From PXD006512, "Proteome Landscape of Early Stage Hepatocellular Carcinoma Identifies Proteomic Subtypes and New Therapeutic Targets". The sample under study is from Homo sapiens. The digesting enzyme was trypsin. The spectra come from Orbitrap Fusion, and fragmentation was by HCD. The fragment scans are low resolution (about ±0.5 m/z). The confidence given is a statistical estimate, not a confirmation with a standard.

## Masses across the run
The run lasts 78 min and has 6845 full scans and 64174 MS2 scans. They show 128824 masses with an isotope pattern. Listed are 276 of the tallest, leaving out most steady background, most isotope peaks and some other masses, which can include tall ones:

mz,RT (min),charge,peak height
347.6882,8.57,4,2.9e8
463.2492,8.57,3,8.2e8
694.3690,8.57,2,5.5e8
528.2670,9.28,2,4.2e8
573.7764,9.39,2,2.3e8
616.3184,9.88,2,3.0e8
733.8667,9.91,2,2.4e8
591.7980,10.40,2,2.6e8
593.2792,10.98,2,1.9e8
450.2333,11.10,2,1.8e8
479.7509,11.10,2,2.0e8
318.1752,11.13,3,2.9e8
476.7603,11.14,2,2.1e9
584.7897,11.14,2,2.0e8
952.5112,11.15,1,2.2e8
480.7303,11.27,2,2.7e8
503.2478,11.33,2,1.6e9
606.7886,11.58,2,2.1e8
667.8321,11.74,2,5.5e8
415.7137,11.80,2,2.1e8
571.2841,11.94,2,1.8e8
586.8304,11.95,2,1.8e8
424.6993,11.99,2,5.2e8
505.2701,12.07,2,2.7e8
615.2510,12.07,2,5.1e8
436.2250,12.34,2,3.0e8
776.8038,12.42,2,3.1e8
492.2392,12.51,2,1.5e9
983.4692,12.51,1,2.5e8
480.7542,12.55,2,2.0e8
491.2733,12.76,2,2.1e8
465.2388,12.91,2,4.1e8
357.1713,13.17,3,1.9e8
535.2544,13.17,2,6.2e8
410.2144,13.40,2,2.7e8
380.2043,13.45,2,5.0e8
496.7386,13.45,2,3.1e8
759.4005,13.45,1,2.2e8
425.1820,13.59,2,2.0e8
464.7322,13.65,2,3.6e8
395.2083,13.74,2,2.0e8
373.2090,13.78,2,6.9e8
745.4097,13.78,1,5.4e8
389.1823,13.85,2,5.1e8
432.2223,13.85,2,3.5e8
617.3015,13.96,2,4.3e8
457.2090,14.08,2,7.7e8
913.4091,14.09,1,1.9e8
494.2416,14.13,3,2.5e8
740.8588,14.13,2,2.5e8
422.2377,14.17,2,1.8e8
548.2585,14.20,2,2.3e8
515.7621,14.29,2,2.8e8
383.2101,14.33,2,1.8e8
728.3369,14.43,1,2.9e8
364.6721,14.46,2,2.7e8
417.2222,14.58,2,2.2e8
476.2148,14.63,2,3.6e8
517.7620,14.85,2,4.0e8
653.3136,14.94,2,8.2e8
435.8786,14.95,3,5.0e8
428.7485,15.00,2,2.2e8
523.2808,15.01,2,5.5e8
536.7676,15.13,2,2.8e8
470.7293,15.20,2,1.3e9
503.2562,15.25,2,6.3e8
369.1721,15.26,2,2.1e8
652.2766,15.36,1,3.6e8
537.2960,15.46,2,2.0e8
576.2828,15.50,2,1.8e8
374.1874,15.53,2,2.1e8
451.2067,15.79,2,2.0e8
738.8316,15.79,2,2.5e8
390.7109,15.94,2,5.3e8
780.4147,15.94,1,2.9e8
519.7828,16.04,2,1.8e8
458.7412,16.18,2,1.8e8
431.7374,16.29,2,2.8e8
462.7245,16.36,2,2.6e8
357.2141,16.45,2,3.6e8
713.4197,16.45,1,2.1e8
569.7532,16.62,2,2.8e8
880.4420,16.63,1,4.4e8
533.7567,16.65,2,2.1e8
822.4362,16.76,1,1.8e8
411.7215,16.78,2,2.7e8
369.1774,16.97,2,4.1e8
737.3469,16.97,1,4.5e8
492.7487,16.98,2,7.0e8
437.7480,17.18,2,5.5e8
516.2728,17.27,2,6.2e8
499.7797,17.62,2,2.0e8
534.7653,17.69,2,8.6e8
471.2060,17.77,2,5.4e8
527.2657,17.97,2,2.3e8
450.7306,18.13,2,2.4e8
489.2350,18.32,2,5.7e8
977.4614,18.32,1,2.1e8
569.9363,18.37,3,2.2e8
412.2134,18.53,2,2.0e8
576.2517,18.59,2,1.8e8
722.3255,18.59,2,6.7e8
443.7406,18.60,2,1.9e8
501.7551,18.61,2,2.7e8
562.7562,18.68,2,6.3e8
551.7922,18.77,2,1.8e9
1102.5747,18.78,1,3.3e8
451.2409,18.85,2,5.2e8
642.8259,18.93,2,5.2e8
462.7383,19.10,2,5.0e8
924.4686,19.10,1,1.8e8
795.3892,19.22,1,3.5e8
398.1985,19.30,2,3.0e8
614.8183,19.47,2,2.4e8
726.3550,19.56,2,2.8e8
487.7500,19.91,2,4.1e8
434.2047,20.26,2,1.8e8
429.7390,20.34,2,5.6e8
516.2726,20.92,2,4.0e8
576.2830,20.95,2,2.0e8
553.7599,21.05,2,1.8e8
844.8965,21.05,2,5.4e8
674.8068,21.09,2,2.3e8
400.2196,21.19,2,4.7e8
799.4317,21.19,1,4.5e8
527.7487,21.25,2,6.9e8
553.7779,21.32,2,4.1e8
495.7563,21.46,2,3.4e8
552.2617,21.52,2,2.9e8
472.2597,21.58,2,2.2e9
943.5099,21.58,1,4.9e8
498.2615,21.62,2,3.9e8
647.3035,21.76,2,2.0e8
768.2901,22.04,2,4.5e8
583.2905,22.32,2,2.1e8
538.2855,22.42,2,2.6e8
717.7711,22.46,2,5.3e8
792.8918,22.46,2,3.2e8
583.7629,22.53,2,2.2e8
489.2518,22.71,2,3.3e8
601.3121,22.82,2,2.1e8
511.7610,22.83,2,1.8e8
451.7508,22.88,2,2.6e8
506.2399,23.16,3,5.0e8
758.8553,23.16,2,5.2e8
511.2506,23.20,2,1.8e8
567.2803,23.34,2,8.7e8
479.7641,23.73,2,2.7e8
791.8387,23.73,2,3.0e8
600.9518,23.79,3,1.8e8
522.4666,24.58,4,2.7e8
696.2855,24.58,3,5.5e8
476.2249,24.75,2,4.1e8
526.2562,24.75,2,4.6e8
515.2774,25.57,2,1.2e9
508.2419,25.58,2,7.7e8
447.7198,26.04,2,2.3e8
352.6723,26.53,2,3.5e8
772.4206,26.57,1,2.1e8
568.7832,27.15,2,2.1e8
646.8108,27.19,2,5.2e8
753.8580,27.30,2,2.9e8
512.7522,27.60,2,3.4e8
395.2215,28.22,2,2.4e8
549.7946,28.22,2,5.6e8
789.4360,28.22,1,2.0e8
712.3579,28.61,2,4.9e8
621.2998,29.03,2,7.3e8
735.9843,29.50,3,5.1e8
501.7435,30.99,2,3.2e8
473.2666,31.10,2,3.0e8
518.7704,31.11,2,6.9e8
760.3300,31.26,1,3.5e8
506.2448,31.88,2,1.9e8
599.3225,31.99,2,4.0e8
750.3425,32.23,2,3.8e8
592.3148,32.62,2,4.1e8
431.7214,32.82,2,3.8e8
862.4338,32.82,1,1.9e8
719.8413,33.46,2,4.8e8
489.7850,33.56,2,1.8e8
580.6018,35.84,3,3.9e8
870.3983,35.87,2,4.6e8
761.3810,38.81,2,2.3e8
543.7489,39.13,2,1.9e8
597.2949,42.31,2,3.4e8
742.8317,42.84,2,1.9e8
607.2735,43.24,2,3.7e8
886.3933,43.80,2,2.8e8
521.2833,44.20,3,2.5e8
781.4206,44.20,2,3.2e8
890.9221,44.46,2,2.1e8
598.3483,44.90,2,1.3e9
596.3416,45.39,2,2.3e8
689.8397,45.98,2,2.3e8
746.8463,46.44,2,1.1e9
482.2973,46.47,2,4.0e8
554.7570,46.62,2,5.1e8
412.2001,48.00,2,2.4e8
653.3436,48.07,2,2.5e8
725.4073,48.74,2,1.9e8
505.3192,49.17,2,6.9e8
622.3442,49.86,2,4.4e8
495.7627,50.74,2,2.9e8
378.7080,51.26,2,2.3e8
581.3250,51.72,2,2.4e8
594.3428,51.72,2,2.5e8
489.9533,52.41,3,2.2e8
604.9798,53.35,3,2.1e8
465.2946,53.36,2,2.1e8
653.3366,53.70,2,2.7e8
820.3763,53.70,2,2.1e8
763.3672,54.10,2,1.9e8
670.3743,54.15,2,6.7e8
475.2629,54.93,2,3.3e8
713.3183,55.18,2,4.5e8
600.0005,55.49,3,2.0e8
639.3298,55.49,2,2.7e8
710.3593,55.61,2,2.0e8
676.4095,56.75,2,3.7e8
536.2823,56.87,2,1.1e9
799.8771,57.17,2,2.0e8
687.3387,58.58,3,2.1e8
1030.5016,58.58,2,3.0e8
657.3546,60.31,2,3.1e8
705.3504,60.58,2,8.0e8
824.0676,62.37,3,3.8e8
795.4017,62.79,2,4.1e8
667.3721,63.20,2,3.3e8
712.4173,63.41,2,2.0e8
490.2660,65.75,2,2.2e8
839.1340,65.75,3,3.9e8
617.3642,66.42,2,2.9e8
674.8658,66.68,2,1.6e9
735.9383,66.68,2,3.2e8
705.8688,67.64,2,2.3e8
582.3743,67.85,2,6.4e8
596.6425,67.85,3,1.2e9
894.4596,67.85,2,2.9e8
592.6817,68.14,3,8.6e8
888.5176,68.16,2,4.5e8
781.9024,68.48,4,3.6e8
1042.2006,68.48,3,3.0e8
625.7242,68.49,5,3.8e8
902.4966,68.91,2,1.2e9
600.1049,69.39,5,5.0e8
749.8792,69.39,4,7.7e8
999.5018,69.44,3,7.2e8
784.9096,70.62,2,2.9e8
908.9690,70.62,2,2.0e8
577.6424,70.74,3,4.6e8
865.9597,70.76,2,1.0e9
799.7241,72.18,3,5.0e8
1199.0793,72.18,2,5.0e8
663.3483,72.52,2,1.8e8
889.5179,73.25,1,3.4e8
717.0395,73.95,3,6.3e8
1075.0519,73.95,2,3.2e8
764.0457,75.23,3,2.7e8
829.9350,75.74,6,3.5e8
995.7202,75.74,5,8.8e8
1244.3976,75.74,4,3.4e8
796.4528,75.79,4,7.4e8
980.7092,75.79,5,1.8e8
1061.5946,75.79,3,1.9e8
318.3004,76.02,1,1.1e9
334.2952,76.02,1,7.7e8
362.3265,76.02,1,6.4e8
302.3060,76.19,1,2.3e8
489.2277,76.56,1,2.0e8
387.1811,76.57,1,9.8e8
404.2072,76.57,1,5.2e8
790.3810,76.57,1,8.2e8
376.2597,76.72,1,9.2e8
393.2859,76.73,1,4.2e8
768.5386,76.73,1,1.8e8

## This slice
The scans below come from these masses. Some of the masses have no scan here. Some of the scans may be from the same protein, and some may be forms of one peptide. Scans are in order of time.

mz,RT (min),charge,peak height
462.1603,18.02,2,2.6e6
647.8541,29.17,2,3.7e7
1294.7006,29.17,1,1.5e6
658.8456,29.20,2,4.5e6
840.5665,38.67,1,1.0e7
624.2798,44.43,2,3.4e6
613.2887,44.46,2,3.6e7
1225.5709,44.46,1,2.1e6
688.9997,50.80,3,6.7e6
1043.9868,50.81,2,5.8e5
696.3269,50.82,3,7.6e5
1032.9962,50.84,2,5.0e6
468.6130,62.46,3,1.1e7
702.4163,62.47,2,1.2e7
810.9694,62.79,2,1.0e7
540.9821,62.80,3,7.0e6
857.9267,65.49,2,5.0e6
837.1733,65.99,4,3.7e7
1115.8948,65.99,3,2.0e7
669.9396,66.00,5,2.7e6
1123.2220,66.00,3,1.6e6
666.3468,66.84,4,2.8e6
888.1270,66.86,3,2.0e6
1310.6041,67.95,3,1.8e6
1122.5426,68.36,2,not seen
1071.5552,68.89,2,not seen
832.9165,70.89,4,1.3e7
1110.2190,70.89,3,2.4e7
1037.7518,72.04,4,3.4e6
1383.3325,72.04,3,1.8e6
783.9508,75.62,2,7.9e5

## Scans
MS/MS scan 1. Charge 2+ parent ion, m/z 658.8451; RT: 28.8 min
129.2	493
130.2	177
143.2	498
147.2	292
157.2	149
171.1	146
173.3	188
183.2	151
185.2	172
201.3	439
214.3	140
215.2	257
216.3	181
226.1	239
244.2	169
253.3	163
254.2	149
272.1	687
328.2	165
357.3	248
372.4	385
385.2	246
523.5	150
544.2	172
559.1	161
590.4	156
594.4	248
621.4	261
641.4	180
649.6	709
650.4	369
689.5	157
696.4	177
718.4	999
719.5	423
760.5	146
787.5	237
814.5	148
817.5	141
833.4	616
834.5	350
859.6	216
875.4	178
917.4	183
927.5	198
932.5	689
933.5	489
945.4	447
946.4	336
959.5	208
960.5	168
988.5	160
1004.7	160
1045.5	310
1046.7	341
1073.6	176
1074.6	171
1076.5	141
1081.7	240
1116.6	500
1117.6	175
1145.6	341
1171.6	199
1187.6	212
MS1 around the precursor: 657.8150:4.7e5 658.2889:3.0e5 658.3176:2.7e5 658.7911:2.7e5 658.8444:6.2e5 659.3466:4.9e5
Annotation: y_1-H2O (129.2), y_1 (147.2), a_2 (173.3), b_2-H2O (183.2), b_2 (201.3), a_3 (244.2), b_3 (272.1), a_4 (357.3), y_3 (372.4), b_4 (385.2), y_9²⁺ (523.5), y_11²⁺ (594.4), b_6 (621.4), precursor-H2O²⁺ (649.6), y_6 (696.4), b_7 (718.4), b_7 M+1 (719.5), b_8 (817.5), y_7 (833.4), y_7 M+1 (834.5), b_9-H2O (927.5), y_8 (932.5), y_8 M+1 (933.5), b_9 (945.4), b_9 M+1 (946.4), y_9 (1045.5), y_10 (1116.6), y_10 M+1 (1117.6), y_11 (1187.6)
Top candidate: EAAIVDPVQPQK and a sodium ion in place of a proton (+21.982 Da), position not fixed by the fragments (confidence 90%)
Source protein: Hydroxyacylglutathione hydrolase, mitochondrial (HAGH, Q16775)

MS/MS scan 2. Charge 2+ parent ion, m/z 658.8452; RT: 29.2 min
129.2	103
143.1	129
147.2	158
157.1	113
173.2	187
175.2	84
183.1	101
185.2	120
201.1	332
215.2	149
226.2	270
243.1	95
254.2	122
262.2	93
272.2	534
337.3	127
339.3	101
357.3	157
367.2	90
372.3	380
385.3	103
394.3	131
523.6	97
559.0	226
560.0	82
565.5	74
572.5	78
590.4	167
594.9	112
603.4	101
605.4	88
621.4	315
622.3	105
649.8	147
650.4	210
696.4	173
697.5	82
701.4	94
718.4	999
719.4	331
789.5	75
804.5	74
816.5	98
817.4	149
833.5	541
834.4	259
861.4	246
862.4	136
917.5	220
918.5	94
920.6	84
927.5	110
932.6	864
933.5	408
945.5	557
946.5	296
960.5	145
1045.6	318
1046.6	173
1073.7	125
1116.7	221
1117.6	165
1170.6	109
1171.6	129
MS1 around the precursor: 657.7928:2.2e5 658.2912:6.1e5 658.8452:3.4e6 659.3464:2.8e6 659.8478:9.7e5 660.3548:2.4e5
The same precursor as scan 1 and at about the same time. Recurring here: that scan's y_1, y_3, y_6, y_7, y_8, y_9, y_9²⁺ and y_10.
Annotation: y_1 (147.2), a_2 (173.2), b_2-H2O (183.1), b_2 (201.1), b_3-H2O (254.2), b_3 (272.2), a_4 (357.3), b_4-H2O (367.2), y_3 (372.3), b_4 (385.3), y_9²⁺ (523.6), y_10²⁺ (559.0), b_6 (621.4), b_6 M+1 (622.3), precursor-H2O²⁺ (649.8), y_6 (696.4), y_6 M+1 (697.5), b_7 (718.4), b_7 M+1 (719.4), a_8 (789.5), b_8 (817.4), y_7 (833.5), y_7 M+1 (834.4), a_9 (917.5), b_9-H2O (927.5), y_8 (932.6), y_8 M+1 (933.5), b_9 (945.5), b_9 M+1 (946.5), y_9 (1045.6), y_9 M+1 (1046.6), y_10 (1116.7), y_10 M+1 (1117.6), b_11 (1170.6)
Top candidate: EAAIVDPVQPQK plus a sodium ion in place of a proton (+21.982 Da), site not determined (confidence 90%)
Source protein: Hydroxyacylglutathione hydrolase, mitochondrial (HAGH, Q16775)

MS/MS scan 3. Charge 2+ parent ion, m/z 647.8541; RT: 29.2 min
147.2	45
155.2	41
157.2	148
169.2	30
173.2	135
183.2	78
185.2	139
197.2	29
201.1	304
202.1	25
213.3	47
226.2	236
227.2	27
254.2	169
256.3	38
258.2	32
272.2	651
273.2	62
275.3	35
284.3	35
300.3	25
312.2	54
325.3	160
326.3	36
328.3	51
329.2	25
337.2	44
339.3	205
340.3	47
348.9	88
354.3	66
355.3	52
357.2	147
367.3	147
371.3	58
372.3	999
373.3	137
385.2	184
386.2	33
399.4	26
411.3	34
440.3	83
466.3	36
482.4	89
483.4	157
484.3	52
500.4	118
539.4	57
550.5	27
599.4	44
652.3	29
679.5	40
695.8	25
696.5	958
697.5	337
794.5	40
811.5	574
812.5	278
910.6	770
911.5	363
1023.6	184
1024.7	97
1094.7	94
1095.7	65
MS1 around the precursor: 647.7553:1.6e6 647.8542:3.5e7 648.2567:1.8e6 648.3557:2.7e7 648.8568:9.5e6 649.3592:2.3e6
Compared with scan 1, this peptide measures about 21.98 Da lighter. The peaks in common include scan 1's b_2, b_3, b_4, y_1, y_3 and y_6. Shifted by that mass: scan 1's y_7 to 811.5, y_8 to 910.6, y_9 to 1023.6, y_10 to 1094.7.
Annotation: y_1 (147.2), a_2 (173.2), b_2-H2O (183.2), b_2 (201.1), b_3-H2O (254.2), y_2-NH3 (258.2), b_3 (272.2), y_2 (275.3), y_6²⁺ (348.9), y_3-H2O (354.3), a_4 (357.2), b_4-H2O (367.3), y_3 (372.3), y_3 M+1 (373.3), b_4 (385.2), b_4 M+1 (386.2), b_5-H2O (466.3), y_4-H2O (482.4), y_4-NH3 (483.4), b_5 (484.3), y_4 (500.4), y_6-NH3 (679.5), y_6 (696.5), y_6 M+1 (697.5), y_7-NH3 (794.5), y_7 (811.5), y_7 M+1 (812.5), y_8 (910.6), y_8 M+1 (911.5), y_9 (1023.6), y_9 M+1 (1024.7), y_10 (1094.7), y_10 M+1 (1095.7)
Top candidate: EAAIVDPVQPQK (confidence 99%)
Source protein: Hydroxyacylglutathione hydrolase, mitochondrial (HAGH, Q16775)

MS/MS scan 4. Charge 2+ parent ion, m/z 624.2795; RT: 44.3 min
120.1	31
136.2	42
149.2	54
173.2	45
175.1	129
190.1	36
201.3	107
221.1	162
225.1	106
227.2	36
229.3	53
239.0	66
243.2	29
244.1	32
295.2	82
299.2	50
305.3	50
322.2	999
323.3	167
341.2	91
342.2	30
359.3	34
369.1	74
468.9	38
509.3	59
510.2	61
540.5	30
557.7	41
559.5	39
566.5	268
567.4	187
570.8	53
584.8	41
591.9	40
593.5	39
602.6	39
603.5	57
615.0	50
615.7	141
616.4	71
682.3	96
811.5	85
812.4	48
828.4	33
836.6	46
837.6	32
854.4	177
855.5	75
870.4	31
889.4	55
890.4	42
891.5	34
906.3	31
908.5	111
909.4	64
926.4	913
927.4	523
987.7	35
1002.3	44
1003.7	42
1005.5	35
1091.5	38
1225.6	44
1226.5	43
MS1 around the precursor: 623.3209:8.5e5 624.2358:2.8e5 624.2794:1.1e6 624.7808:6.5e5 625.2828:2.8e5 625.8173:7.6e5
Annotation: F immonium (120.1), y_1 (175.1), a_2 (201.3), b_2 (229.3), y_2 (322.2), y_6 (682.3), b_8 (811.5), b_8 M+1 (812.4), y_8-NH3 (889.4), y_8 (906.3), b_9-H2O (908.5), b_9-H2O M+1 (909.4), b_9 (926.4), b_9 M+1 (927.4)
Top candidate: DIISDTSGDFR, carrying a sodium ion in place of a proton (+21.982 Da) at an undetermined site (confidence 90%)
Source protein: Annexin A2 (ANXA2, P07355) (or a close relative)

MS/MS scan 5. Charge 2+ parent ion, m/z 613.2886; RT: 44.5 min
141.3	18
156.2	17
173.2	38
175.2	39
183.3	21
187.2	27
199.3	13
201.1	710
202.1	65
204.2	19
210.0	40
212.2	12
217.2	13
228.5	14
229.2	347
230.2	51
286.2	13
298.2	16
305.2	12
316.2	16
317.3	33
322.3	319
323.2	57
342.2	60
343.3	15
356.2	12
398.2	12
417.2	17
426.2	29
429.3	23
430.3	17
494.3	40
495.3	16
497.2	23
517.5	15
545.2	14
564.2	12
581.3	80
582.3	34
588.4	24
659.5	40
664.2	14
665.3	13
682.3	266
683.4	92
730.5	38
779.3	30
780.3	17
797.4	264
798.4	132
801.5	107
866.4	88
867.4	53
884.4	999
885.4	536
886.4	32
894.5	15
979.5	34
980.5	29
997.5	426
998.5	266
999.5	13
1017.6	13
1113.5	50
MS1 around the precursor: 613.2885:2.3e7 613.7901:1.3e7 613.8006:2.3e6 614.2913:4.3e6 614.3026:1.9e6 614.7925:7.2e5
Compared with scan 4, this peptide measures about 21.98 Da lighter. The peaks in common include scan 4's b_2, y_1, y_2 and y_6. Shifted by that mass: that scan's y_8 to 884.4.
Annotation: y_1 (175.2), a_2 (201.1), b_2 (229.2), y_2 (322.3), b_3 (342.2), b_4 (429.3), y_4 (494.3), y_4 M+1 (495.3), y_5 (581.3), y_5 M+1 (582.3), y_6 (682.3), y_6 M+1 (683.4), y_7-H2O (779.3), y_7 (797.4), y_7 M+1 (798.4), y_8-H2O (866.4), y_8 (884.4), y_8 M+1 (885.4), y_9-H2O (979.5), y_9 (997.5), y_9 M+1 (998.5)
Top candidate: DIISDTSGDFR (confidence 99%)
Source protein: Annexin A2 (ANXA2, P07355) (or a close relative)

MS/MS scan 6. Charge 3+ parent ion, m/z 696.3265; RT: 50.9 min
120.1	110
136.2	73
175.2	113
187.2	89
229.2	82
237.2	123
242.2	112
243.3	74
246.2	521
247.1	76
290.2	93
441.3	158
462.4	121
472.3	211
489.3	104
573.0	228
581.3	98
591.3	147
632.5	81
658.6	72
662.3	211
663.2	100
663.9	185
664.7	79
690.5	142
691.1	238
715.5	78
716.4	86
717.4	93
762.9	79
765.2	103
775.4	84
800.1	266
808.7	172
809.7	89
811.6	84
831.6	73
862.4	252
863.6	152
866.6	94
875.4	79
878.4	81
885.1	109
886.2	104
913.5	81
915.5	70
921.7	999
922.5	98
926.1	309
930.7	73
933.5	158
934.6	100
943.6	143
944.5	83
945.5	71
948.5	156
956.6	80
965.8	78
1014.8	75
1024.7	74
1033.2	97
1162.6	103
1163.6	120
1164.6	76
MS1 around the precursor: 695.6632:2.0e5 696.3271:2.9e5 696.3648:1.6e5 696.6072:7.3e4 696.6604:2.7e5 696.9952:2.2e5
Annotation: Y immonium (136.2), y_1 (175.2), y_2-NH3 (229.2), y_2 (246.2), b_4 or b_9²⁺ (472.3), y_4 (489.3), y_9²⁺ (573.0), precursor-H2O³⁺ (690.5), b_7 (715.5), b_14²⁺ (800.1), y_14²⁺ (808.7), b_16²⁺ (921.7), y_16²⁺ (930.7), b_9 (943.6), b_9 M+1 (944.5), y_17²⁺ (965.8)
Top candidate: RAEDGSVIDYELIDQDAR + a sodium ion in place of a proton (+21.982 Da) (site open) (confidence 90%)
Source protein: Annexin A2 (ANXA2, P07355)

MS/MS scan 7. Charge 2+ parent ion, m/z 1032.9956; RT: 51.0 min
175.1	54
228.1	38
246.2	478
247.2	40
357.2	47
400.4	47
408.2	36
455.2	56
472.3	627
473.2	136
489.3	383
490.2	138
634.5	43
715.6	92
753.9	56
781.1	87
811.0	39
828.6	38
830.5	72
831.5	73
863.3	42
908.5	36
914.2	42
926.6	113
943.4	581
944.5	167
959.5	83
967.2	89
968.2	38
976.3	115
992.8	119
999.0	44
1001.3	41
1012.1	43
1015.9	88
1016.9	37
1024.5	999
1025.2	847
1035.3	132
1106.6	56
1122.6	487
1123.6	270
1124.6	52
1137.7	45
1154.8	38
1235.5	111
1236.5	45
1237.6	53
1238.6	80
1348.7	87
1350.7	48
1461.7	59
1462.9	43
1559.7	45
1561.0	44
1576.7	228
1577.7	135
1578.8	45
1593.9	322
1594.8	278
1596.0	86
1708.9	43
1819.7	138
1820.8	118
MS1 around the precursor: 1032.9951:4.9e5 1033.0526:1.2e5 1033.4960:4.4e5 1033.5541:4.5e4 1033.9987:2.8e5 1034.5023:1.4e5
Compared with scan 6, this peptide measures about 21.98 Da lighter. The peaks in common include scan 6's b_9, y_1, y_2 and y_4.
Annotation: y_1 (175.1), y_2 (246.2), b_3 (357.2), b_4-NH3 (455.2), b_4 (472.3), b_4 M+1 (473.2), y_4 (489.3), y_4 M+1 (490.2), b_8 (828.6), y_7 (830.5), b_9-NH3 (926.6), b_9 (943.4), b_9 M+1 (944.5), y_8 (959.5), precursor-H2O²⁺ (1024.5), b_10 (1106.6), y_9 (1122.6), y_9 M+1 (1123.6), b_11 (1235.5), b_11 M+1 (1236.5), y_10 (1237.6), b_12 (1348.7), y_11 (1350.7), b_13 (1461.7), b_14-NH3 (1559.7), b_14 (1576.7), b_14 M+1 (1577.7), y_14 (1593.9), y_14 M+1 (1594.8), y_15 (1708.9), b_16 (1819.7)
Top candidate: RAEDGSVIDYELIDQDAR (confidence 99%)
Source protein: Annexin A2 (ANXA2, P07355)

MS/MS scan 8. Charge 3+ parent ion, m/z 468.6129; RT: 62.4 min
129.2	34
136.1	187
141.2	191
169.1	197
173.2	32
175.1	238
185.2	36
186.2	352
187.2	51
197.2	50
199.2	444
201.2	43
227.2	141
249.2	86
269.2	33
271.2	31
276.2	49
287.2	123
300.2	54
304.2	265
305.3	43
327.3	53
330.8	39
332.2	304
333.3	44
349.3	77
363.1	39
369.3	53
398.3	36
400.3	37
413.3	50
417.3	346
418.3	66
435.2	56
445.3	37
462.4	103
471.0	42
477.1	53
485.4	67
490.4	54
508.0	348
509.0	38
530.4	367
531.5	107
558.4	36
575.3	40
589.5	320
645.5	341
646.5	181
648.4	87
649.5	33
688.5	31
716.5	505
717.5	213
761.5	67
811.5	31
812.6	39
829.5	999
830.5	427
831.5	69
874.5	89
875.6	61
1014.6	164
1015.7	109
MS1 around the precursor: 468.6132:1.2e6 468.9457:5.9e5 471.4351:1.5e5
Annotation: Y immonium (136.1), y_1 (175.1), a_2 (199.2), b_2 (227.2), y_2-NH3 (287.2), y_2 (304.2), y_3-NH3 (400.3), y_3 (417.3), y_3 M+1 (418.3), b_8-H2O²⁺ (485.4), y_8²⁺ (508.0), y_4 (530.4), y_4 M+1 (531.5), b_4-NH3 (558.4), b_4 (575.3), y_9²⁺ (589.5), y_5 (645.5), y_5 M+1 (646.5), b_5 (688.5), y_6 (716.5), y_6 M+1 (717.5), y_7-H2O (811.5), y_7 (829.5), y_7 M+1 (830.5), b_7 (874.5), b_7 M+1 (875.6), y_8 (1014.6), y_8 M+1 (1015.7)
Top candidate: LLYK(+57.02)LADLIER (confidence 90%)
Source protein: Aldehyde dehydrogenase 1A1 (ALDH1A1, P00352)

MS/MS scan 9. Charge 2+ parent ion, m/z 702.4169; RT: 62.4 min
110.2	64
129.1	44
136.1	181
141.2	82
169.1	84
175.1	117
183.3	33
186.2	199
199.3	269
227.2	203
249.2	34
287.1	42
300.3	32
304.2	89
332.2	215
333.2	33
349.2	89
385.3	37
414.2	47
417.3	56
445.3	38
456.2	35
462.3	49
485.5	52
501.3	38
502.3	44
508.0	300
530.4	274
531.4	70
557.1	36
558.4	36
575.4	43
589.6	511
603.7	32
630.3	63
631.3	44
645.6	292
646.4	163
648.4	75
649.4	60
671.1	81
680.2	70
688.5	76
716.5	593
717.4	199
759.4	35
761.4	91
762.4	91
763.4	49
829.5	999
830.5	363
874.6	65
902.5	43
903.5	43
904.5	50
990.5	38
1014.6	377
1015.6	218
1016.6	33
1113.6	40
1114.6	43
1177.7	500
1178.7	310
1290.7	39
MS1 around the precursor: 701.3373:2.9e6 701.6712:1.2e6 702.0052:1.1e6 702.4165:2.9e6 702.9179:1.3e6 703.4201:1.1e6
Same neutral mass as scan 8, at another charge and at about the same time. Recurring here: scan 8's y_2, y_3, y_4, y_6, y_7, y_8, y_8²⁺ and y_9²⁺.
Annotation: Y immonium (136.1), y_1 (175.1), a_2 (199.3), b_2 (227.2), y_2-NH3 (287.1), y_2 (304.2), y_3 (417.3), y_8²⁺ (508.0), y_4 (530.4), y_4 M+1 (531.4), b_4-NH3 (558.4), b_4 (575.4), y_9²⁺ (589.6), b_5 (688.5), y_6 (716.5), y_6 M+1 (717.4), b_6 (759.4), y_7 (829.5), y_7 M+1 (830.5), b_7 (874.6), y_8 (1014.6), y_8 M+1 (1015.6), y_9 (1177.7), y_9 M+1 (1178.7), y_10 (1290.7)
Top candidate: LLYK(+57.02)LADLIER (confidence 90%)
Source protein: Aldehyde dehydrogenase 1A1 (ALDH1A1, P00352)

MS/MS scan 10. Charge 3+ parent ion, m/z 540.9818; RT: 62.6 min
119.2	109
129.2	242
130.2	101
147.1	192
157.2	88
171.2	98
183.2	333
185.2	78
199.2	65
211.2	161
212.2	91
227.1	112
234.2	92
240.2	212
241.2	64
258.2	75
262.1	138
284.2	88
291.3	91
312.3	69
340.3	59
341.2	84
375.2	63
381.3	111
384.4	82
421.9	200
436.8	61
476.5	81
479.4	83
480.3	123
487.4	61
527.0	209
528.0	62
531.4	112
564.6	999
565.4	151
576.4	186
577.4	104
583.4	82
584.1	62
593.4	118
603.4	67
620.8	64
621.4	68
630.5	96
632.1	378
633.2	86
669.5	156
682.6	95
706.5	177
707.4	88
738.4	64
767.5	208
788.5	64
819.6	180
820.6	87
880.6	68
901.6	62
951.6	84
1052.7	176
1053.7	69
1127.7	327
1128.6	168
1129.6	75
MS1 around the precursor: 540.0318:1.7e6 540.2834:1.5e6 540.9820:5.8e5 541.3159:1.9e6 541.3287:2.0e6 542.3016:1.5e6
Annotation: y_1-H2O (129.2), y_1 (147.1), b_2-H2O (240.2), b_2 (258.2), b_3-H2O (341.2), y_7-H2O²⁺ (375.2), y_7²⁺ (384.4), y_12³⁺ (421.9), y_9²⁺ (476.5), b_9-H2O²⁺ (487.4), y_10²⁺ (527.0), y_5 (531.4), y_11²⁺ (583.4), y_6 (630.5), y_12²⁺ (632.1), y_13²⁺ (682.6), y_7 (767.5), y_8 (880.6), y_9 (951.6), y_10 (1052.7), y_10 M+1 (1053.7)
Top candidate: EQTPLTALHVASLIK (confidence 99%)
Source protein: Aldehyde dehydrogenase 1A1 (ALDH1A1, P00352)

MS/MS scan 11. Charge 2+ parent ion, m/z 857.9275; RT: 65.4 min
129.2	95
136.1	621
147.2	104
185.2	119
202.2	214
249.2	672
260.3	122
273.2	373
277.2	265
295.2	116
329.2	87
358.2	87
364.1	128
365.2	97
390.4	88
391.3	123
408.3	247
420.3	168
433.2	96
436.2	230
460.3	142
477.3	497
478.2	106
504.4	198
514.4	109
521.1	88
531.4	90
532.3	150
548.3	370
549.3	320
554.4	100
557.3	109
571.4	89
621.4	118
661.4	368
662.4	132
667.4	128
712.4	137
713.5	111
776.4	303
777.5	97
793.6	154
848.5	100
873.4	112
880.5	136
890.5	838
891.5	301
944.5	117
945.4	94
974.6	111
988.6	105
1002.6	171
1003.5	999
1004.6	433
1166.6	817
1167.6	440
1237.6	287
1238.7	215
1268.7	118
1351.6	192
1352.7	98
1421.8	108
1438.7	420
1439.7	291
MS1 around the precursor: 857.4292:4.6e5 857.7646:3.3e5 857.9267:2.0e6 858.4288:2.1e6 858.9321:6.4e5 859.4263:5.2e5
Annotation: Y immonium (136.1), y_1 (147.2), a_2 (249.2), y_2 (260.3), b_2 (277.2), b_3 (364.1), y_3 (420.3), b_4-H2O or y_4-NH3 (460.3), y_4 (477.3), b_5-H2O or y_5-NH3 (531.4), b_5-NH3 (532.3), y_5 (548.3), y_6 (661.4), y_6 M+1 (662.4), b_6 (712.4), y_7 (776.4), y_7 M+1 (777.5), y_8-NH3 (873.4), y_8 (890.5), y_8 M+1 (891.5), y_9 (1003.5), y_9 M+1 (1004.6), y_10 (1166.6), y_11 (1237.6), y_12 (1351.6), y_12 M+1 (1352.7), y_13 (1438.7), y_13 M+1 (1439.7)
Top candidate: LYSNAYLNDLAGC(+57.02)IK (confidence 99%)
Source protein: Aldehyde dehydrogenase 1A1 (ALDH1A1, P00352)

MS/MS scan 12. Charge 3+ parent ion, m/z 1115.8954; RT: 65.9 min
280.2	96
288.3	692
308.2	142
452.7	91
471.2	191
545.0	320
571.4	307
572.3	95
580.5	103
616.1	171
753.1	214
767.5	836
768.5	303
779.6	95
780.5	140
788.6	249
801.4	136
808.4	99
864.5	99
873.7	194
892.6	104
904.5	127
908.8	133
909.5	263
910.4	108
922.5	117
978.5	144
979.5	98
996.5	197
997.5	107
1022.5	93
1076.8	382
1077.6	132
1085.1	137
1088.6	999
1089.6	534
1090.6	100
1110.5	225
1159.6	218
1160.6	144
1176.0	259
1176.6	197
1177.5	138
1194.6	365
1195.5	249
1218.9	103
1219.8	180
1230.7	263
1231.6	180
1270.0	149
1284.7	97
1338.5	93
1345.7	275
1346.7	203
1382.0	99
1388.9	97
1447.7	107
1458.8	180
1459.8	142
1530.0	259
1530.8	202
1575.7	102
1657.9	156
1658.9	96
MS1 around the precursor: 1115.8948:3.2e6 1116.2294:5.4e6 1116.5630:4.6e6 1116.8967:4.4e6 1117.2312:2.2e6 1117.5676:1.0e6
Annotation: a_2 (280.2), y_2 (288.3), b_2 (308.2), b_3 (471.2), y_10²⁺ (545.0), y_5 (571.4), y_5 M+1 (572.3), y_11²⁺ (580.5), y_12²⁺ (616.1), b_14²⁺ (753.1), y_7 (767.5), y_7 M+1 (768.5), b_15²⁺ (788.6), y_16²⁺ (801.4), b_6 (808.4), b_17-H2O²⁺ (864.5), b_17²⁺ (873.7), y_8 (904.5), b_8-H2O (978.5), b_8-H2O M+1 (979.5), b_8 (996.5), b_8 M+1 (997.5), y_23²⁺ (1076.8), b_22-H2O²⁺ (1085.1), y_10 (1088.6), y_10 M+1 (1089.6), y_11 (1159.6), y_11 M+1 (1160.6), y_25²⁺ (1176.0), b_10-H2O (1176.6), b_10-H2O M+1 (1177.5), b_10 (1194.6), b_10 M+1 (1195.5), y_12 (1230.7), y_12 M+1 (1231.6), y_27²⁺ (1270.0), y_28²⁺ or b_27²⁺ (1338.5), y_13 (1345.7), y_13 M+1 (1346.7), y_29²⁺ (1382.0), b_13 (1447.7), y_14 (1458.8), y_14 M+1 (1459.8), b_31²⁺ or y_15 (1530.0), b_15 (1575.7), y_17 (1657.9), y_17 M+1 (1658.9)
Top candidate: C(+57.02)FYLSHTSPTPGVGALGAALDAAPSHPVPADLR (confidence 99%)
Source protein: Long-chain fatty acid transport protein 5 (SLC27A5, Q9Y2P5)

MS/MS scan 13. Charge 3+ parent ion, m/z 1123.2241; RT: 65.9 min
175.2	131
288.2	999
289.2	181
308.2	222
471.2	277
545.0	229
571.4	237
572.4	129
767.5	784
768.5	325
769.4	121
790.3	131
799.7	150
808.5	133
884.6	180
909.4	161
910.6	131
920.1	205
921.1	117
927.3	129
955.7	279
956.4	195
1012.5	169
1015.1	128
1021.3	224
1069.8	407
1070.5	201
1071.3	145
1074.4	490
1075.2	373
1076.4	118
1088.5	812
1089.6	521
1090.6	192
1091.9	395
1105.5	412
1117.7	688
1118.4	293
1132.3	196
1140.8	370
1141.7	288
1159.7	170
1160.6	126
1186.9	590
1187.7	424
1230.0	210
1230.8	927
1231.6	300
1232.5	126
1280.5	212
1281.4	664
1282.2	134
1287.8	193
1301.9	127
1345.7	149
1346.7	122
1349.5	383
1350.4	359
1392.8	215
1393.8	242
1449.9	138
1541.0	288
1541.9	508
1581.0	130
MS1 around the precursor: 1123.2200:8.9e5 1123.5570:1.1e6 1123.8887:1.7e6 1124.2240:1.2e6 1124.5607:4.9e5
Annotation: none made
Top candidate: none found

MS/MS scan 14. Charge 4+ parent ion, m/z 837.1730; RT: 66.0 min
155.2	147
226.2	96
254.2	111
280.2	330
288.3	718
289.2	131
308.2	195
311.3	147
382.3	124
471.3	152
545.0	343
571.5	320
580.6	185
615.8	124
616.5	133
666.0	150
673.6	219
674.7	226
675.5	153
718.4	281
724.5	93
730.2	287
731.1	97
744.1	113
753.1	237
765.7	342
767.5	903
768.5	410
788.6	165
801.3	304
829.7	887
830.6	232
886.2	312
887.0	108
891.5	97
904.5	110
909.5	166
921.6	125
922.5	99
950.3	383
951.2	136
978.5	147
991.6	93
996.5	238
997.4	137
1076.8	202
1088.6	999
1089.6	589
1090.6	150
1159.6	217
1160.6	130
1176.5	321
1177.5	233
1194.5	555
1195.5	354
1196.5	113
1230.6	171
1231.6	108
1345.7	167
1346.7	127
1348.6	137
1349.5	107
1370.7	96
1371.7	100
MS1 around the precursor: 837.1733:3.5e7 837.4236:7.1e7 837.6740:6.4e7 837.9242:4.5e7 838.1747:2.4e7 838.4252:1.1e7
The same neutral mass as scan 12, in a different charge state and at about the same time. Shared peaks include that scan's y_10, y_10²⁺, y_11, y_11²⁺, y_12, y_13, y_16²⁺ and y_23²⁺.
Annotation: a_2 (280.2), y_2 (288.3), b_2 (308.2), b_3 (471.3), y_10²⁺ (545.0), y_5 (571.5), y_11²⁺ (580.6), y_13²⁺ (673.6), y_23³⁺ (718.4), b_13²⁺ (724.5), y_14²⁺ (730.2), b_14²⁺ (753.1), y_15²⁺ (765.7), y_7 (767.5), y_7 M+1 (768.5), b_15²⁺ (788.6), y_16²⁺ (801.3), y_17²⁺ (829.7), y_18²⁺ (886.2), b_7-H2O (891.5), y_8 (904.5), y_19²⁺ or y_29³⁺ (921.6), y_20²⁺ (950.3), b_8-H2O (978.5), y_9 (991.6), b_8 (996.5), b_8 M+1 (997.4), y_23²⁺ (1076.8), y_10 (1088.6), y_10 M+1 (1089.6), y_11 (1159.6), y_11 M+1 (1160.6), b_10-H2O (1176.5), b_10-H2O M+1 (1177.5), b_10 (1194.5), b_10 M+1 (1195.5), y_12 (1230.6), y_12 M+1 (1231.6), y_13 (1345.7), y_13 M+1 (1346.7), b_12 (1348.6), b_12 M+1 (1349.5)
Top candidate: C(+57.02)FYLSHTSPTPGVGALGAALDAAPSHPVPADLR (confidence 99%)
Source protein: Long-chain fatty acid transport protein 5 (SLC27A5, Q9Y2P5)

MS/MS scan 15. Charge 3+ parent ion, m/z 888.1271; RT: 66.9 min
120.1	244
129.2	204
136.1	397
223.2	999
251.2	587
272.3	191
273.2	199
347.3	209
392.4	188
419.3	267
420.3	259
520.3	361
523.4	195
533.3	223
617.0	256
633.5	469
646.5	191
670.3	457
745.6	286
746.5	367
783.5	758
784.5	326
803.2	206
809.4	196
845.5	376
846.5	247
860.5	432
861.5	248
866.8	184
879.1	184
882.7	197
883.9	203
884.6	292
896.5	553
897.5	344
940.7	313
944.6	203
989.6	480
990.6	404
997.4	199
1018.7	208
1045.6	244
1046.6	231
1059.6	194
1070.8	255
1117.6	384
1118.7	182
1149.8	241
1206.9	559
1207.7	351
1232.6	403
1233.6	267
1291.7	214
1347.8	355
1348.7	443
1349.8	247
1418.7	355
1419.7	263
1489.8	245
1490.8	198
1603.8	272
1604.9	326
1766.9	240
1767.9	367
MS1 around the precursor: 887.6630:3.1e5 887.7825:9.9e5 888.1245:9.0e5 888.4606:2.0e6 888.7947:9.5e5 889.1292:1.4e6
Annotation: F immonium (120.1), Y immonium (136.1), a_2 (223.2), b_2 (251.2), y_2 (272.3), b_3-H2O (347.3), b_7²⁺ (392.4), y_3 (419.3), y_4 (520.3), b_5 (523.4), y_10²⁺ (617.0), y_5 (633.5), b_6 (670.3), y_13²⁺ (745.6), y_6 (746.5), b_7 (783.5), b_7 M+1 (784.5), y_7 (860.5), y_7 M+1 (861.5), y_15²⁺ (883.9), b_8 (896.5), b_8 M+1 (897.5), y_16²⁺ (940.7), y_8 (989.6), y_17²⁺ (997.4), b_9 (1059.6), y_18²⁺ (1070.8), y_9 (1117.6), y_9 M+1 (1118.7), y_20²⁺ (1149.8), y_21²⁺ (1206.9), y_10 (1232.6), y_10 M+1 (1233.6), y_11 (1347.8), y_12 (1418.7), y_12 M+1 (1419.7), y_13 (1489.8), y_13 M+1 (1490.8), y_14 (1603.8), y_14 M+1 (1604.9), y_15 (1766.9)
Top candidate: HINSAFLIYNAADDKENLITFPR (confidence 99%)
Source protein: Acetyl-coenzyme A thioesterase (ACOT12, Q8WYK0)

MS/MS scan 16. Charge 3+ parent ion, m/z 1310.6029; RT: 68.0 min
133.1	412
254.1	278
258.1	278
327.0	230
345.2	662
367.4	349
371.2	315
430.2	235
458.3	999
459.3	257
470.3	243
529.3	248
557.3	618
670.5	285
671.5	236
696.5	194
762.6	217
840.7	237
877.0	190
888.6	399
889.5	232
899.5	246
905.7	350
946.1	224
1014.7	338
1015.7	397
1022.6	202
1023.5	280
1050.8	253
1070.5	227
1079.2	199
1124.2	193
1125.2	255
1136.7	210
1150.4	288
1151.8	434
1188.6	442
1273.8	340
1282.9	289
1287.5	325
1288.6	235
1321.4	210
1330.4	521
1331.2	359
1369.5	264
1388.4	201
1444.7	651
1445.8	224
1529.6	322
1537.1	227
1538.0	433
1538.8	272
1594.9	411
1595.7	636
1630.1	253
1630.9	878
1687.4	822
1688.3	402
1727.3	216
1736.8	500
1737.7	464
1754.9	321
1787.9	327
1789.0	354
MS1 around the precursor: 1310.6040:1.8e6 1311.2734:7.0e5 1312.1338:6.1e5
Annotation: b_3 (345.2), a_4 (430.2), b_4 (458.3), b_4 M+1 (459.3), a_5 (529.3), b_5 (557.3), b_6 (670.5), a_9 (899.5), y_9 (1022.6), y_18²⁺ (1050.8), y_19²⁺ (1124.2), y_10 (1151.8), y_20²⁺ (1188.6), y_22²⁺ (1273.8), b_24²⁺ or y_23-H2O²⁺ (1321.4), y_23²⁺ (1330.4), y_24²⁺ (1388.4), y_25²⁺ (1444.7), y_27²⁺ (1538.0), y_29²⁺ (1630.9), y_30²⁺ (1687.4), y_31²⁺ (1736.8), y_15 (1754.9)
Top candidate: SPC(+57.02)IVLADADLDNAVEFAHHGVFYHQ(+0.98)GQC(+57.02)C(+57.02)IAASR (confidence 50%); or SPC(+57.02)IVLADADLDNAVEFAHHGVFYHQGQ(+0.98)C(+57.02)C(+57.02)IAASR (confidence 40%)
The site of the modification is ambiguous.
Source protein: Aldehyde dehydrogenase 1A1 (ALDH1A1, P00352)

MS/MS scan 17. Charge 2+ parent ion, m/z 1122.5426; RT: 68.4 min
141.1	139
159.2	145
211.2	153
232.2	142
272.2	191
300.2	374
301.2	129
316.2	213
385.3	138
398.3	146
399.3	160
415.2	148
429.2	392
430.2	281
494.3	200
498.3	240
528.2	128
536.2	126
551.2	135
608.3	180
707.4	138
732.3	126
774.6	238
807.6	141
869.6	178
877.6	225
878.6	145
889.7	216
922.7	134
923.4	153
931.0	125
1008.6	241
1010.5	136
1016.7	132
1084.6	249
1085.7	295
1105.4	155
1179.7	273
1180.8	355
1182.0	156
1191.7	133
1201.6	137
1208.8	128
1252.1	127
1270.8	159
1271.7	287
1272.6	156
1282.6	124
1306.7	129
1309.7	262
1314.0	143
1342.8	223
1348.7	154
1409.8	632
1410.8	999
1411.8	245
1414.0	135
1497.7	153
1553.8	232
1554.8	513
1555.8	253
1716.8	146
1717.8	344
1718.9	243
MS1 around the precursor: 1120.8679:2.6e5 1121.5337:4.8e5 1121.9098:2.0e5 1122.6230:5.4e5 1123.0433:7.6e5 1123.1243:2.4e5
Annotation: W immonium (159.2), y_2 (232.2), a_2 (272.2), b_2 (300.2), b_3 (429.2), y_4 (494.3), y_5 (608.3), y_6 (707.4), a_7 (807.6), y_8 (877.6), y_8 M+1 (878.6), y_9 (1008.6), y_11 (1179.7), y_13 (1409.8), y_15 (1553.8), y_16 (1716.8)
Top candidate: IWEVYGSTEGNMGLVNYVGR (confidence 99%)
Source protein: Long-chain fatty acid transport protein 5 (SLC27A5, Q9Y2P5)

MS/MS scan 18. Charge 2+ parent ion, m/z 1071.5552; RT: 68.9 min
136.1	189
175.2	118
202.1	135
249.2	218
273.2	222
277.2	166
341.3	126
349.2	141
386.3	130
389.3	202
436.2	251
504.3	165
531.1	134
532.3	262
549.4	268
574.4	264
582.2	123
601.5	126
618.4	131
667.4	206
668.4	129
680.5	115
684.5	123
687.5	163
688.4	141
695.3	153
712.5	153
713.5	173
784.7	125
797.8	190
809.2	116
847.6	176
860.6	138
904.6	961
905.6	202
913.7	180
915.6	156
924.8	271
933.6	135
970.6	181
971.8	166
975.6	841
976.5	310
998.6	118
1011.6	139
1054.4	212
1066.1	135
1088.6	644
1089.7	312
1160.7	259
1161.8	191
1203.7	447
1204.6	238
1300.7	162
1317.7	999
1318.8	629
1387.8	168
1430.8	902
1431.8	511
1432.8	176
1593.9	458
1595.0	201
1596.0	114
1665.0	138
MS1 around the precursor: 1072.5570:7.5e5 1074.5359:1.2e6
Compared with scan 11, this peptide measures about 427.26 Da heavier. Recurring here: scan 11's b_2. Moved by the same mass: that scan's y_1 to 574.4 (y_4 here), y_2 to 687.5 (y_5 here), y_3 to 847.6 (y_6 here), y_4 to 904.6 (y_7 here), y_5 to 975.6 (y_8 here).
Annotation: Y immonium (136.1), y_1 (175.2), a_2 (249.2), b_2 (277.2), y_3 (389.3), b_5-NH3 (532.3), b_5 (549.4), y_4 (574.4), y_5 (687.5), b_6-NH3 (695.3), y_6 (847.6), y_7 (904.6), y_7 M+1 (905.6), y_16²⁺ (933.6), y_8 (975.6), y_8 M+1 (976.5), b_9 (1054.4), y_9 (1088.6), y_9 M+1 (1089.7), y_10 (1203.7), y_10 M+1 (1204.6), y_11-NH3 (1300.7), y_11 (1317.7), y_11 M+1 (1318.8), y_12 (1430.8), y_12 M+1 (1431.8), y_13 (1593.9), y_13 M+1 (1595.0), y_14 (1665.0)
Top candidate: LYSNAYLNDLAGC(+57.02)IK(+57.02)TLR (confidence 90%)
Source protein: Aldehyde dehydrogenase 1A1 (ALDH1A1, P00352)

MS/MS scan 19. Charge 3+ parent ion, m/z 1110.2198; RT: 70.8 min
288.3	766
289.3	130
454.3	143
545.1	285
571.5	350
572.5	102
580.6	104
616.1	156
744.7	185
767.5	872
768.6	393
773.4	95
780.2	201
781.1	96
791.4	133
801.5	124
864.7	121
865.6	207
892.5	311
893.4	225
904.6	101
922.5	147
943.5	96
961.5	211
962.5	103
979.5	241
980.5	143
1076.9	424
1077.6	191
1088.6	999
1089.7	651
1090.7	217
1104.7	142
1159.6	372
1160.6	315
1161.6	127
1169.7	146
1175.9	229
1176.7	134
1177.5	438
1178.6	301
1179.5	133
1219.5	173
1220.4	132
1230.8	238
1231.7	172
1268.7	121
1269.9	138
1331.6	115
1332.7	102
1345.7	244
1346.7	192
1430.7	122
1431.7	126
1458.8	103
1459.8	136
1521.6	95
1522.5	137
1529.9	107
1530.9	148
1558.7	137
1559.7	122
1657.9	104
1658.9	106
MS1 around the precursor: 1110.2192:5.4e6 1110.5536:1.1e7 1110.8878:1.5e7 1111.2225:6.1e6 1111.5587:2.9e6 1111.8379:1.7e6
Relative to scan 14, the neutral mass is about 17.03 Da lighter. The peaks in common include scan 14's y_7, y_8, y_10, y_10²⁺, y_11, y_12, y_13 and y_23²⁺. Shifted by that mass, divided by the ion's charge: scan 14's b_3 to 454.3, b_8 to 979.5, b_10 to 1177.5, b_12 to 1331.6, b_14²⁺ to 744.7.
Annotation: y_2 (288.3), b_3 (454.3), y_10²⁺ (545.1), y_5 (571.5), y_5 M+1 (572.5), y_11²⁺ or b_10-H2O²⁺ (580.6), y_12²⁺ (616.1), b_14²⁺ (744.7), y_7 (767.5), y_7 M+1 (768.6), b_6-H2O (773.4), b_15²⁺ (780.2), b_6 (791.4), b_7 (892.5), b_7 M+1 (893.4), y_8 (904.6), b_8-H2O (961.5), b_8-H2O M+1 (962.5), b_8 (979.5), b_8 M+1 (980.5), y_23²⁺ (1076.9), y_10 (1088.6), y_10 M+1 (1089.7), y_11 (1159.6), y_11 M+1 (1160.6), b_24²⁺ (1169.7), y_25²⁺ (1175.9), b_10 (1177.5), b_10 M+1 (1178.6), y_26²⁺ (1219.5), y_12 (1230.8), y_12 M+1 (1231.7), y_27²⁺ (1269.9), b_12 (1331.6), b_12 M+1 (1332.7), y_13 (1345.7), y_13 M+1 (1346.7), b_13 (1430.7), b_13 M+1 (1431.7), y_14 (1458.8), a_14 (1459.8), b_31²⁺ (1521.6), y_15 (1529.9), a_15 (1530.9), b_15 (1558.7), b_15 M+1 (1559.7), y_17 (1657.9), y_17 M+1 (1658.9)
Top candidate: C(+39.99)FYLSHTSPTPGVGALGAALDAAPSHPVPADLR (confidence 70%); or another sequence or form (confidence 30%)
Source protein: Long-chain fatty acid transport protein 5 (SLC27A5, Q9Y2P5), if the peptide is right

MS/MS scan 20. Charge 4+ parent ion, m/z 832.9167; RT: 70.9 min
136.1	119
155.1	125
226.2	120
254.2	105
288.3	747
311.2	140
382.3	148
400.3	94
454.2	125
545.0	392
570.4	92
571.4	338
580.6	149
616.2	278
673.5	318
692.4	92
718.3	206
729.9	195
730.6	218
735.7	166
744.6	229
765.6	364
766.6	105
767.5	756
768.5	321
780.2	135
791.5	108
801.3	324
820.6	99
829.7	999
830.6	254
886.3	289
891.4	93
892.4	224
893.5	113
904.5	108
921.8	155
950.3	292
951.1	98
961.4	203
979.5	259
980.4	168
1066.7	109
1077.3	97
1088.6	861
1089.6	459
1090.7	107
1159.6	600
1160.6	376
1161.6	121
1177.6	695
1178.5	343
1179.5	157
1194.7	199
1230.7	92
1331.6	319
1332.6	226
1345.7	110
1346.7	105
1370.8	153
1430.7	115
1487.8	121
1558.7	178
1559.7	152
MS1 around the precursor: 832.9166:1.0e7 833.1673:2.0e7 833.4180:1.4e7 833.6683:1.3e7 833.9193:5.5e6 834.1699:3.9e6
Compared with scan 14, the neutral mass is about 17.03 Da lighter. Shared peaks include that scan's y_13²⁺, y_14²⁺, y_15²⁺, y_16²⁺, y_17²⁺, y_18²⁺, y_20²⁺ and y_23³⁺. Shifted by that mass, divided by the ion's charge: scan 14's b_3 to 454.2, b_8 to 979.5, b_10 to 1177.6, b_12 to 1331.6, b_14²⁺ to 744.6.
Annotation: Y immonium (136.1), y_2 (288.3), b_3 (454.2), y_10²⁺ (545.0), y_5 (571.4), y_11²⁺ (580.6), y_12²⁺ (616.2), y_13²⁺ (673.5), y_23³⁺ (718.3), y_14²⁺ (729.9), b_14²⁺ (744.6), y_15²⁺ (765.6), y_7 (767.5), y_7 M+1 (768.5), b_15²⁺ (780.2), b_6 (791.5), y_16²⁺ (801.3), y_17-H2O²⁺ (820.6), y_17²⁺ (829.7), y_18²⁺ (886.3), b_18-H2O²⁺ (891.4), b_7 (892.4), b_7 M+1 (893.5), y_8 (904.5), y_19²⁺ or y_29³⁺ (921.8), y_20²⁺ (950.3), b_8-H2O (961.4), b_8 (979.5), b_8 M+1 (980.4), y_10 (1088.6), y_10 M+1 (1089.6), y_11 (1159.6), y_11 M+1 (1160.6), b_10 (1177.6), b_10 M+1 (1178.5), y_12 (1230.7), b_12 (1331.6), b_12 M+1 (1332.6), y_13 (1345.7), y_13 M+1 (1346.7), b_28-H2O²⁺ (1370.8), b_13 (1430.7), b_14 (1487.8), b_15 (1558.7), b_15 M+1 (1559.7)
Top candidate: C(+39.99)FYLSHTSPTPGVGALGAALDAAPSHPVPADLR (confidence 70%); or another sequence or form (confidence 30%)
Source protein: Long-chain fatty acid transport protein 5 (SLC27A5, Q9Y2P5), if the peptide is right

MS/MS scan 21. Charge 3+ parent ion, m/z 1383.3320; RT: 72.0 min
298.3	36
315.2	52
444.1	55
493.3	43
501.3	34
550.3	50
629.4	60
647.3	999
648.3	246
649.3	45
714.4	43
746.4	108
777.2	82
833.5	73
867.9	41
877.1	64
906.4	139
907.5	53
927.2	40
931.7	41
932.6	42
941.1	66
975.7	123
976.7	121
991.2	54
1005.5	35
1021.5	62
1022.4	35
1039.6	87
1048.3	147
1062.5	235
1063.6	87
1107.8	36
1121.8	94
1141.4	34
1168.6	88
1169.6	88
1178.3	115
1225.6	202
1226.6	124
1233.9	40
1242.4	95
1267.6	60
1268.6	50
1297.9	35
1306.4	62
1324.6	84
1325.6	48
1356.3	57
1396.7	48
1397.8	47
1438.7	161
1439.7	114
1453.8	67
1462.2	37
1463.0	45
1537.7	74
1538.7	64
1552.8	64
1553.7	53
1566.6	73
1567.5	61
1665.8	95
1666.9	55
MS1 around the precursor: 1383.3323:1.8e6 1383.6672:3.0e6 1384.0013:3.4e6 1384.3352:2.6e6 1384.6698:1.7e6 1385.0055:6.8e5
Annotation: y_4 (493.3), b_4 (501.3), y_5 (550.3), y_6-H2O (629.4), y_6 (647.3), y_6 M+1 (648.3), b_6 (714.4), y_7 (746.4), b_14²⁺ (777.2), b_16²⁺ (877.1), y_8 (906.4), y_8 M+1 (907.5), b_17²⁺ (941.1), y_9 (1005.5), b_9-H2O (1021.5), b_9 or b_19-NH3²⁺ (1039.6), b_19²⁺ (1048.3), y_10 (1062.5), y_10 M+1 (1063.6), b_20²⁺ (1121.8), b_10 (1168.6), b_21-NH3²⁺ or b_21-H2O²⁺ (1169.6), b_21²⁺ (1178.3), y_11 (1225.6), y_11 M+1 (1226.6), y_22²⁺ or b_22²⁺ (1242.4), b_11 (1267.6), b_11 M+1 (1268.6), b_23²⁺ (1306.4), y_12 (1324.6), y_12 M+1 (1325.6), b_12 (1396.7), b_12 M+1 (1397.8), y_13 (1438.7), y_13 M+1 (1439.7), b_26²⁺ (1462.2), y_14 (1537.7), y_14 M+1 (1538.7), b_14 (1552.8), b_14 M+1 (1553.7), y_15 (1665.8), y_15 M+1 (1666.9)
Top candidate: WKGENVSTHEVEGVLSQVDFLQQVNVYGVC(+57.02)VPGC(+57.02)EGK (confidence 99%)
Source protein: Long-chain fatty acid transport protein 5 (SLC27A5, Q9Y2P5)

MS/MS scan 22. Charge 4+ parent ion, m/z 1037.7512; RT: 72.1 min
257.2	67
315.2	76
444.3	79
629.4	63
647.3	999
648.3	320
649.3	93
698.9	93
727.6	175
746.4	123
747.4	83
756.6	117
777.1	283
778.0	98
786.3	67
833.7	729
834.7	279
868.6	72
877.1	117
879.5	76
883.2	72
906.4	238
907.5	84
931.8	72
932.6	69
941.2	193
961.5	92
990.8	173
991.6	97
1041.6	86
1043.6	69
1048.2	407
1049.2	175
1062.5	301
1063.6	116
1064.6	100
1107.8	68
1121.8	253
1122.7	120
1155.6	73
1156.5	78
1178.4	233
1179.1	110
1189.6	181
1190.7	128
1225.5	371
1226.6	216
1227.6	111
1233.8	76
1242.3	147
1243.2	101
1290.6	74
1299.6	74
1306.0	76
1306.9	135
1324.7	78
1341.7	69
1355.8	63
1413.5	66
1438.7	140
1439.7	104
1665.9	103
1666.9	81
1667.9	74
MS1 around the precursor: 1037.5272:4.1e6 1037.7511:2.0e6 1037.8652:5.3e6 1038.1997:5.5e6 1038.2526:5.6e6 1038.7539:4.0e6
The same neutral mass as scan 21, in a different charge state and at about the same time. Recurring here: scan 21's b_23²⁺, y_6, y_7, y_8, y_10, y_11, y_12 and y_13.
Annotation: y_6-H2O (629.4), y_6 (647.3), y_6 M+1 (648.3), b_12²⁺ (698.9), b_13²⁺ (727.6), y_7 (746.4), b_14²⁺ (777.1), b_15²⁺ or y_15²⁺ (833.7), b_16²⁺ (877.1), y_8 (906.4), y_8 M+1 (907.5), b_17²⁺ (941.2), b_18²⁺ (990.8), b_19²⁺ (1048.2), y_10 (1062.5), y_10 M+1 (1063.6), b_20²⁺ (1121.8), b_21²⁺ (1178.4), y_21-H2O²⁺ (1189.6), y_11 (1225.5), y_11 M+1 (1226.6), y_22²⁺ or b_22²⁺ (1242.3), b_23²⁺ (1306.0), y_12 (1324.7), b_24²⁺ (1355.8), y_13 (1438.7), y_13 M+1 (1439.7), b_15 or y_15 (1665.9)
Top candidate: WKGENVSTHEVEGVLSQVDFLQQVNVYGVC(+57.02)VPGC(+57.02)EGK (confidence 99%)
Source protein: Long-chain fatty acid transport protein 5 (SLC27A5, Q9Y2P5)

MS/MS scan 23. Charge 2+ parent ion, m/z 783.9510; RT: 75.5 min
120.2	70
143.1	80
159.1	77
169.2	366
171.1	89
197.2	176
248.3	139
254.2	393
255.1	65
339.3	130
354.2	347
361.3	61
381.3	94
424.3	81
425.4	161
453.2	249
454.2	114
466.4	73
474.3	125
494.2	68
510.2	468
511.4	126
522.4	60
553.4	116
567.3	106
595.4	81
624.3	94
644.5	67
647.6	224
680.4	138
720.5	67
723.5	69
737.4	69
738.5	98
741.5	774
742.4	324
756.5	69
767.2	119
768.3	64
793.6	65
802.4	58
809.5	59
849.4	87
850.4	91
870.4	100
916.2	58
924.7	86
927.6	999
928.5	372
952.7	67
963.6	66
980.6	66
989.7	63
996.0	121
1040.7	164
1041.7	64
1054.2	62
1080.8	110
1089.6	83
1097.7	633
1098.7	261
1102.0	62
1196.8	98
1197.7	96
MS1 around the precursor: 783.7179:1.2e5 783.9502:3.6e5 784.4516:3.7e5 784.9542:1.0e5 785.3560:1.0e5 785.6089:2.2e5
Annotation: y_2 (248.3), y_3 (361.3), b_4-NH3 (453.2), y_4 (474.3), y_6 (644.5), y_13²⁺ (647.6), y_7-H2O (723.5), y_7 (741.5), y_7 M+1 (742.4), y_9 (927.6), y_9 M+1 (928.5), b_10 (980.6), y_10 (1040.7), y_10 M+1 (1041.7), y_11 (1097.7), y_11 M+1 (1098.7), y_12 (1196.8)
Top candidate: C(+57.02)IPVGLGEPGLLLTK (confidence 99%)
Source protein: Long-chain fatty acid transport protein 5 (SLC27A5, Q9Y2P5)

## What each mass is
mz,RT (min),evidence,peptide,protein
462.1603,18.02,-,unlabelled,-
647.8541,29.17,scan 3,EAAIVDPVQPQK,HAGH
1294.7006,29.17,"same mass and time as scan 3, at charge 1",EAAIVDPVQPQK,HAGH
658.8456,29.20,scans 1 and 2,"EAAIVDPVQPQK and a sodium ion in place of a proton (+21.982 Da), position not fixed by the fragments",HAGH
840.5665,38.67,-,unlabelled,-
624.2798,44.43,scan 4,DIISDTSGDFR with a sodium ion in place of a proton (+21.982 Da) (unlocalised),ANXA2 (or a close relative)
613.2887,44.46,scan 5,DIISDTSGDFR,ANXA2 (or a close relative)
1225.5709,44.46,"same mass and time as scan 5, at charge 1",DIISDTSGDFR,ANXA2 (or a close relative)
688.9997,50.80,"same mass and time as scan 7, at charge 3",RAEDGSVIDYELIDQDAR,ANXA2
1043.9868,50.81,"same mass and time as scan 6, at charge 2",RAEDGSVIDYELIDQDAR with a sodium ion in place of a proton (+21.982 Da) (unlocalised),ANXA2
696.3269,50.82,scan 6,"RAEDGSVIDYELIDQDAR and a sodium ion in place of a proton (+21.982 Da), position not fixed by the fragments",ANXA2
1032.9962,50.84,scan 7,RAEDGSVIDYELIDQDAR,ANXA2
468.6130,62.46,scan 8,LLYK(+57.02)LADLIER,ALDH1A1
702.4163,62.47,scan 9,LLYK(+57.02)LADLIER,ALDH1A1
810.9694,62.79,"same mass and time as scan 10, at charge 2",EQTPLTALHVASLIK,ALDH1A1
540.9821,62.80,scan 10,EQTPLTALHVASLIK,ALDH1A1
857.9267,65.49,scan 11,LYSNAYLNDLAGC(+57.02)IK,ALDH1A1
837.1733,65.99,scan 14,C(+57.02)FYLSHTSPTPGVGALGAALDAAPSHPVPADLR,SLC27A5
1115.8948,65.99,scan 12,C(+57.02)FYLSHTSPTPGVGALGAALDAAPSHPVPADLR,SLC27A5
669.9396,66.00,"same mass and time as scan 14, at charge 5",C(+57.02)FYLSHTSPTPGVGALGAALDAAPSHPVPADLR,SLC27A5
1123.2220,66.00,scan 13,unlabelled,-
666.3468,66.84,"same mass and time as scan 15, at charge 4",HINSAFLIYNAADDKENLITFPR,ACOT12
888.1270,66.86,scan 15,HINSAFLIYNAADDKENLITFPR,ACOT12
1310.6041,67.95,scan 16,SPC(+57.02)IVLADADLDNAVEFAHHGVFYHQ(+0.98)GQC(+57.02)C(+57.02)IAASR (site uncertain),ALDH1A1
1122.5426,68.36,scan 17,IWEVYGSTEGNMGLVNYVGR,SLC27A5
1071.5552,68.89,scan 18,LYSNAYLNDLAGC(+57.02)IK(+57.02)TLR,ALDH1A1
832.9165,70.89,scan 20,C(+39.99)FYLSHTSPTPGVGALGAALDAAPSHPVPADLR (uncertain),"SLC27A5, if the peptide is right"
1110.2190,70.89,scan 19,C(+39.99)FYLSHTSPTPGVGALGAALDAAPSHPVPADLR (uncertain),"SLC27A5, if the peptide is right"
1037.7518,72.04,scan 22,WKGENVSTHEVEGVLSQVDFLQQVNVYGVC(+57.02)VPGC(+57.02)EGK,SLC27A5
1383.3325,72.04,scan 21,WKGENVSTHEVEGVLSQVDFLQQVNVYGVC(+57.02)VPGC(+57.02)EGK,SLC27A5
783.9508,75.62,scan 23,C(+57.02)IPVGLGEPGLLLTK,SLC27A5

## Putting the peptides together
- Scans 4, 5, 6 and 7: 2 peptides of Annexin A2 (ANXA2, P07355). These scans cover residues 158-168 and 179-196 of its 339 residues. 1 of the peptides could also come from a close relative.
- Scans 8, 9, 10, 11, 16 and 18: 5 peptides of Aldehyde dehydrogenase 1A1 (ALDH1A1, P00352). These scans cover residues 88-98, 114-131, 196-210 and 274-308 of its 501 residues.
- Scans 12, 14, 17, 21, 22 and 23: 4 peptides of Long-chain fatty acid transport protein 5 (SLC27A5, Q9Y2P5). These scans cover residues 249-281, 428-447, 484-498 and 557-593 of its 690 residues. Scans 19 and 20 may belong here too.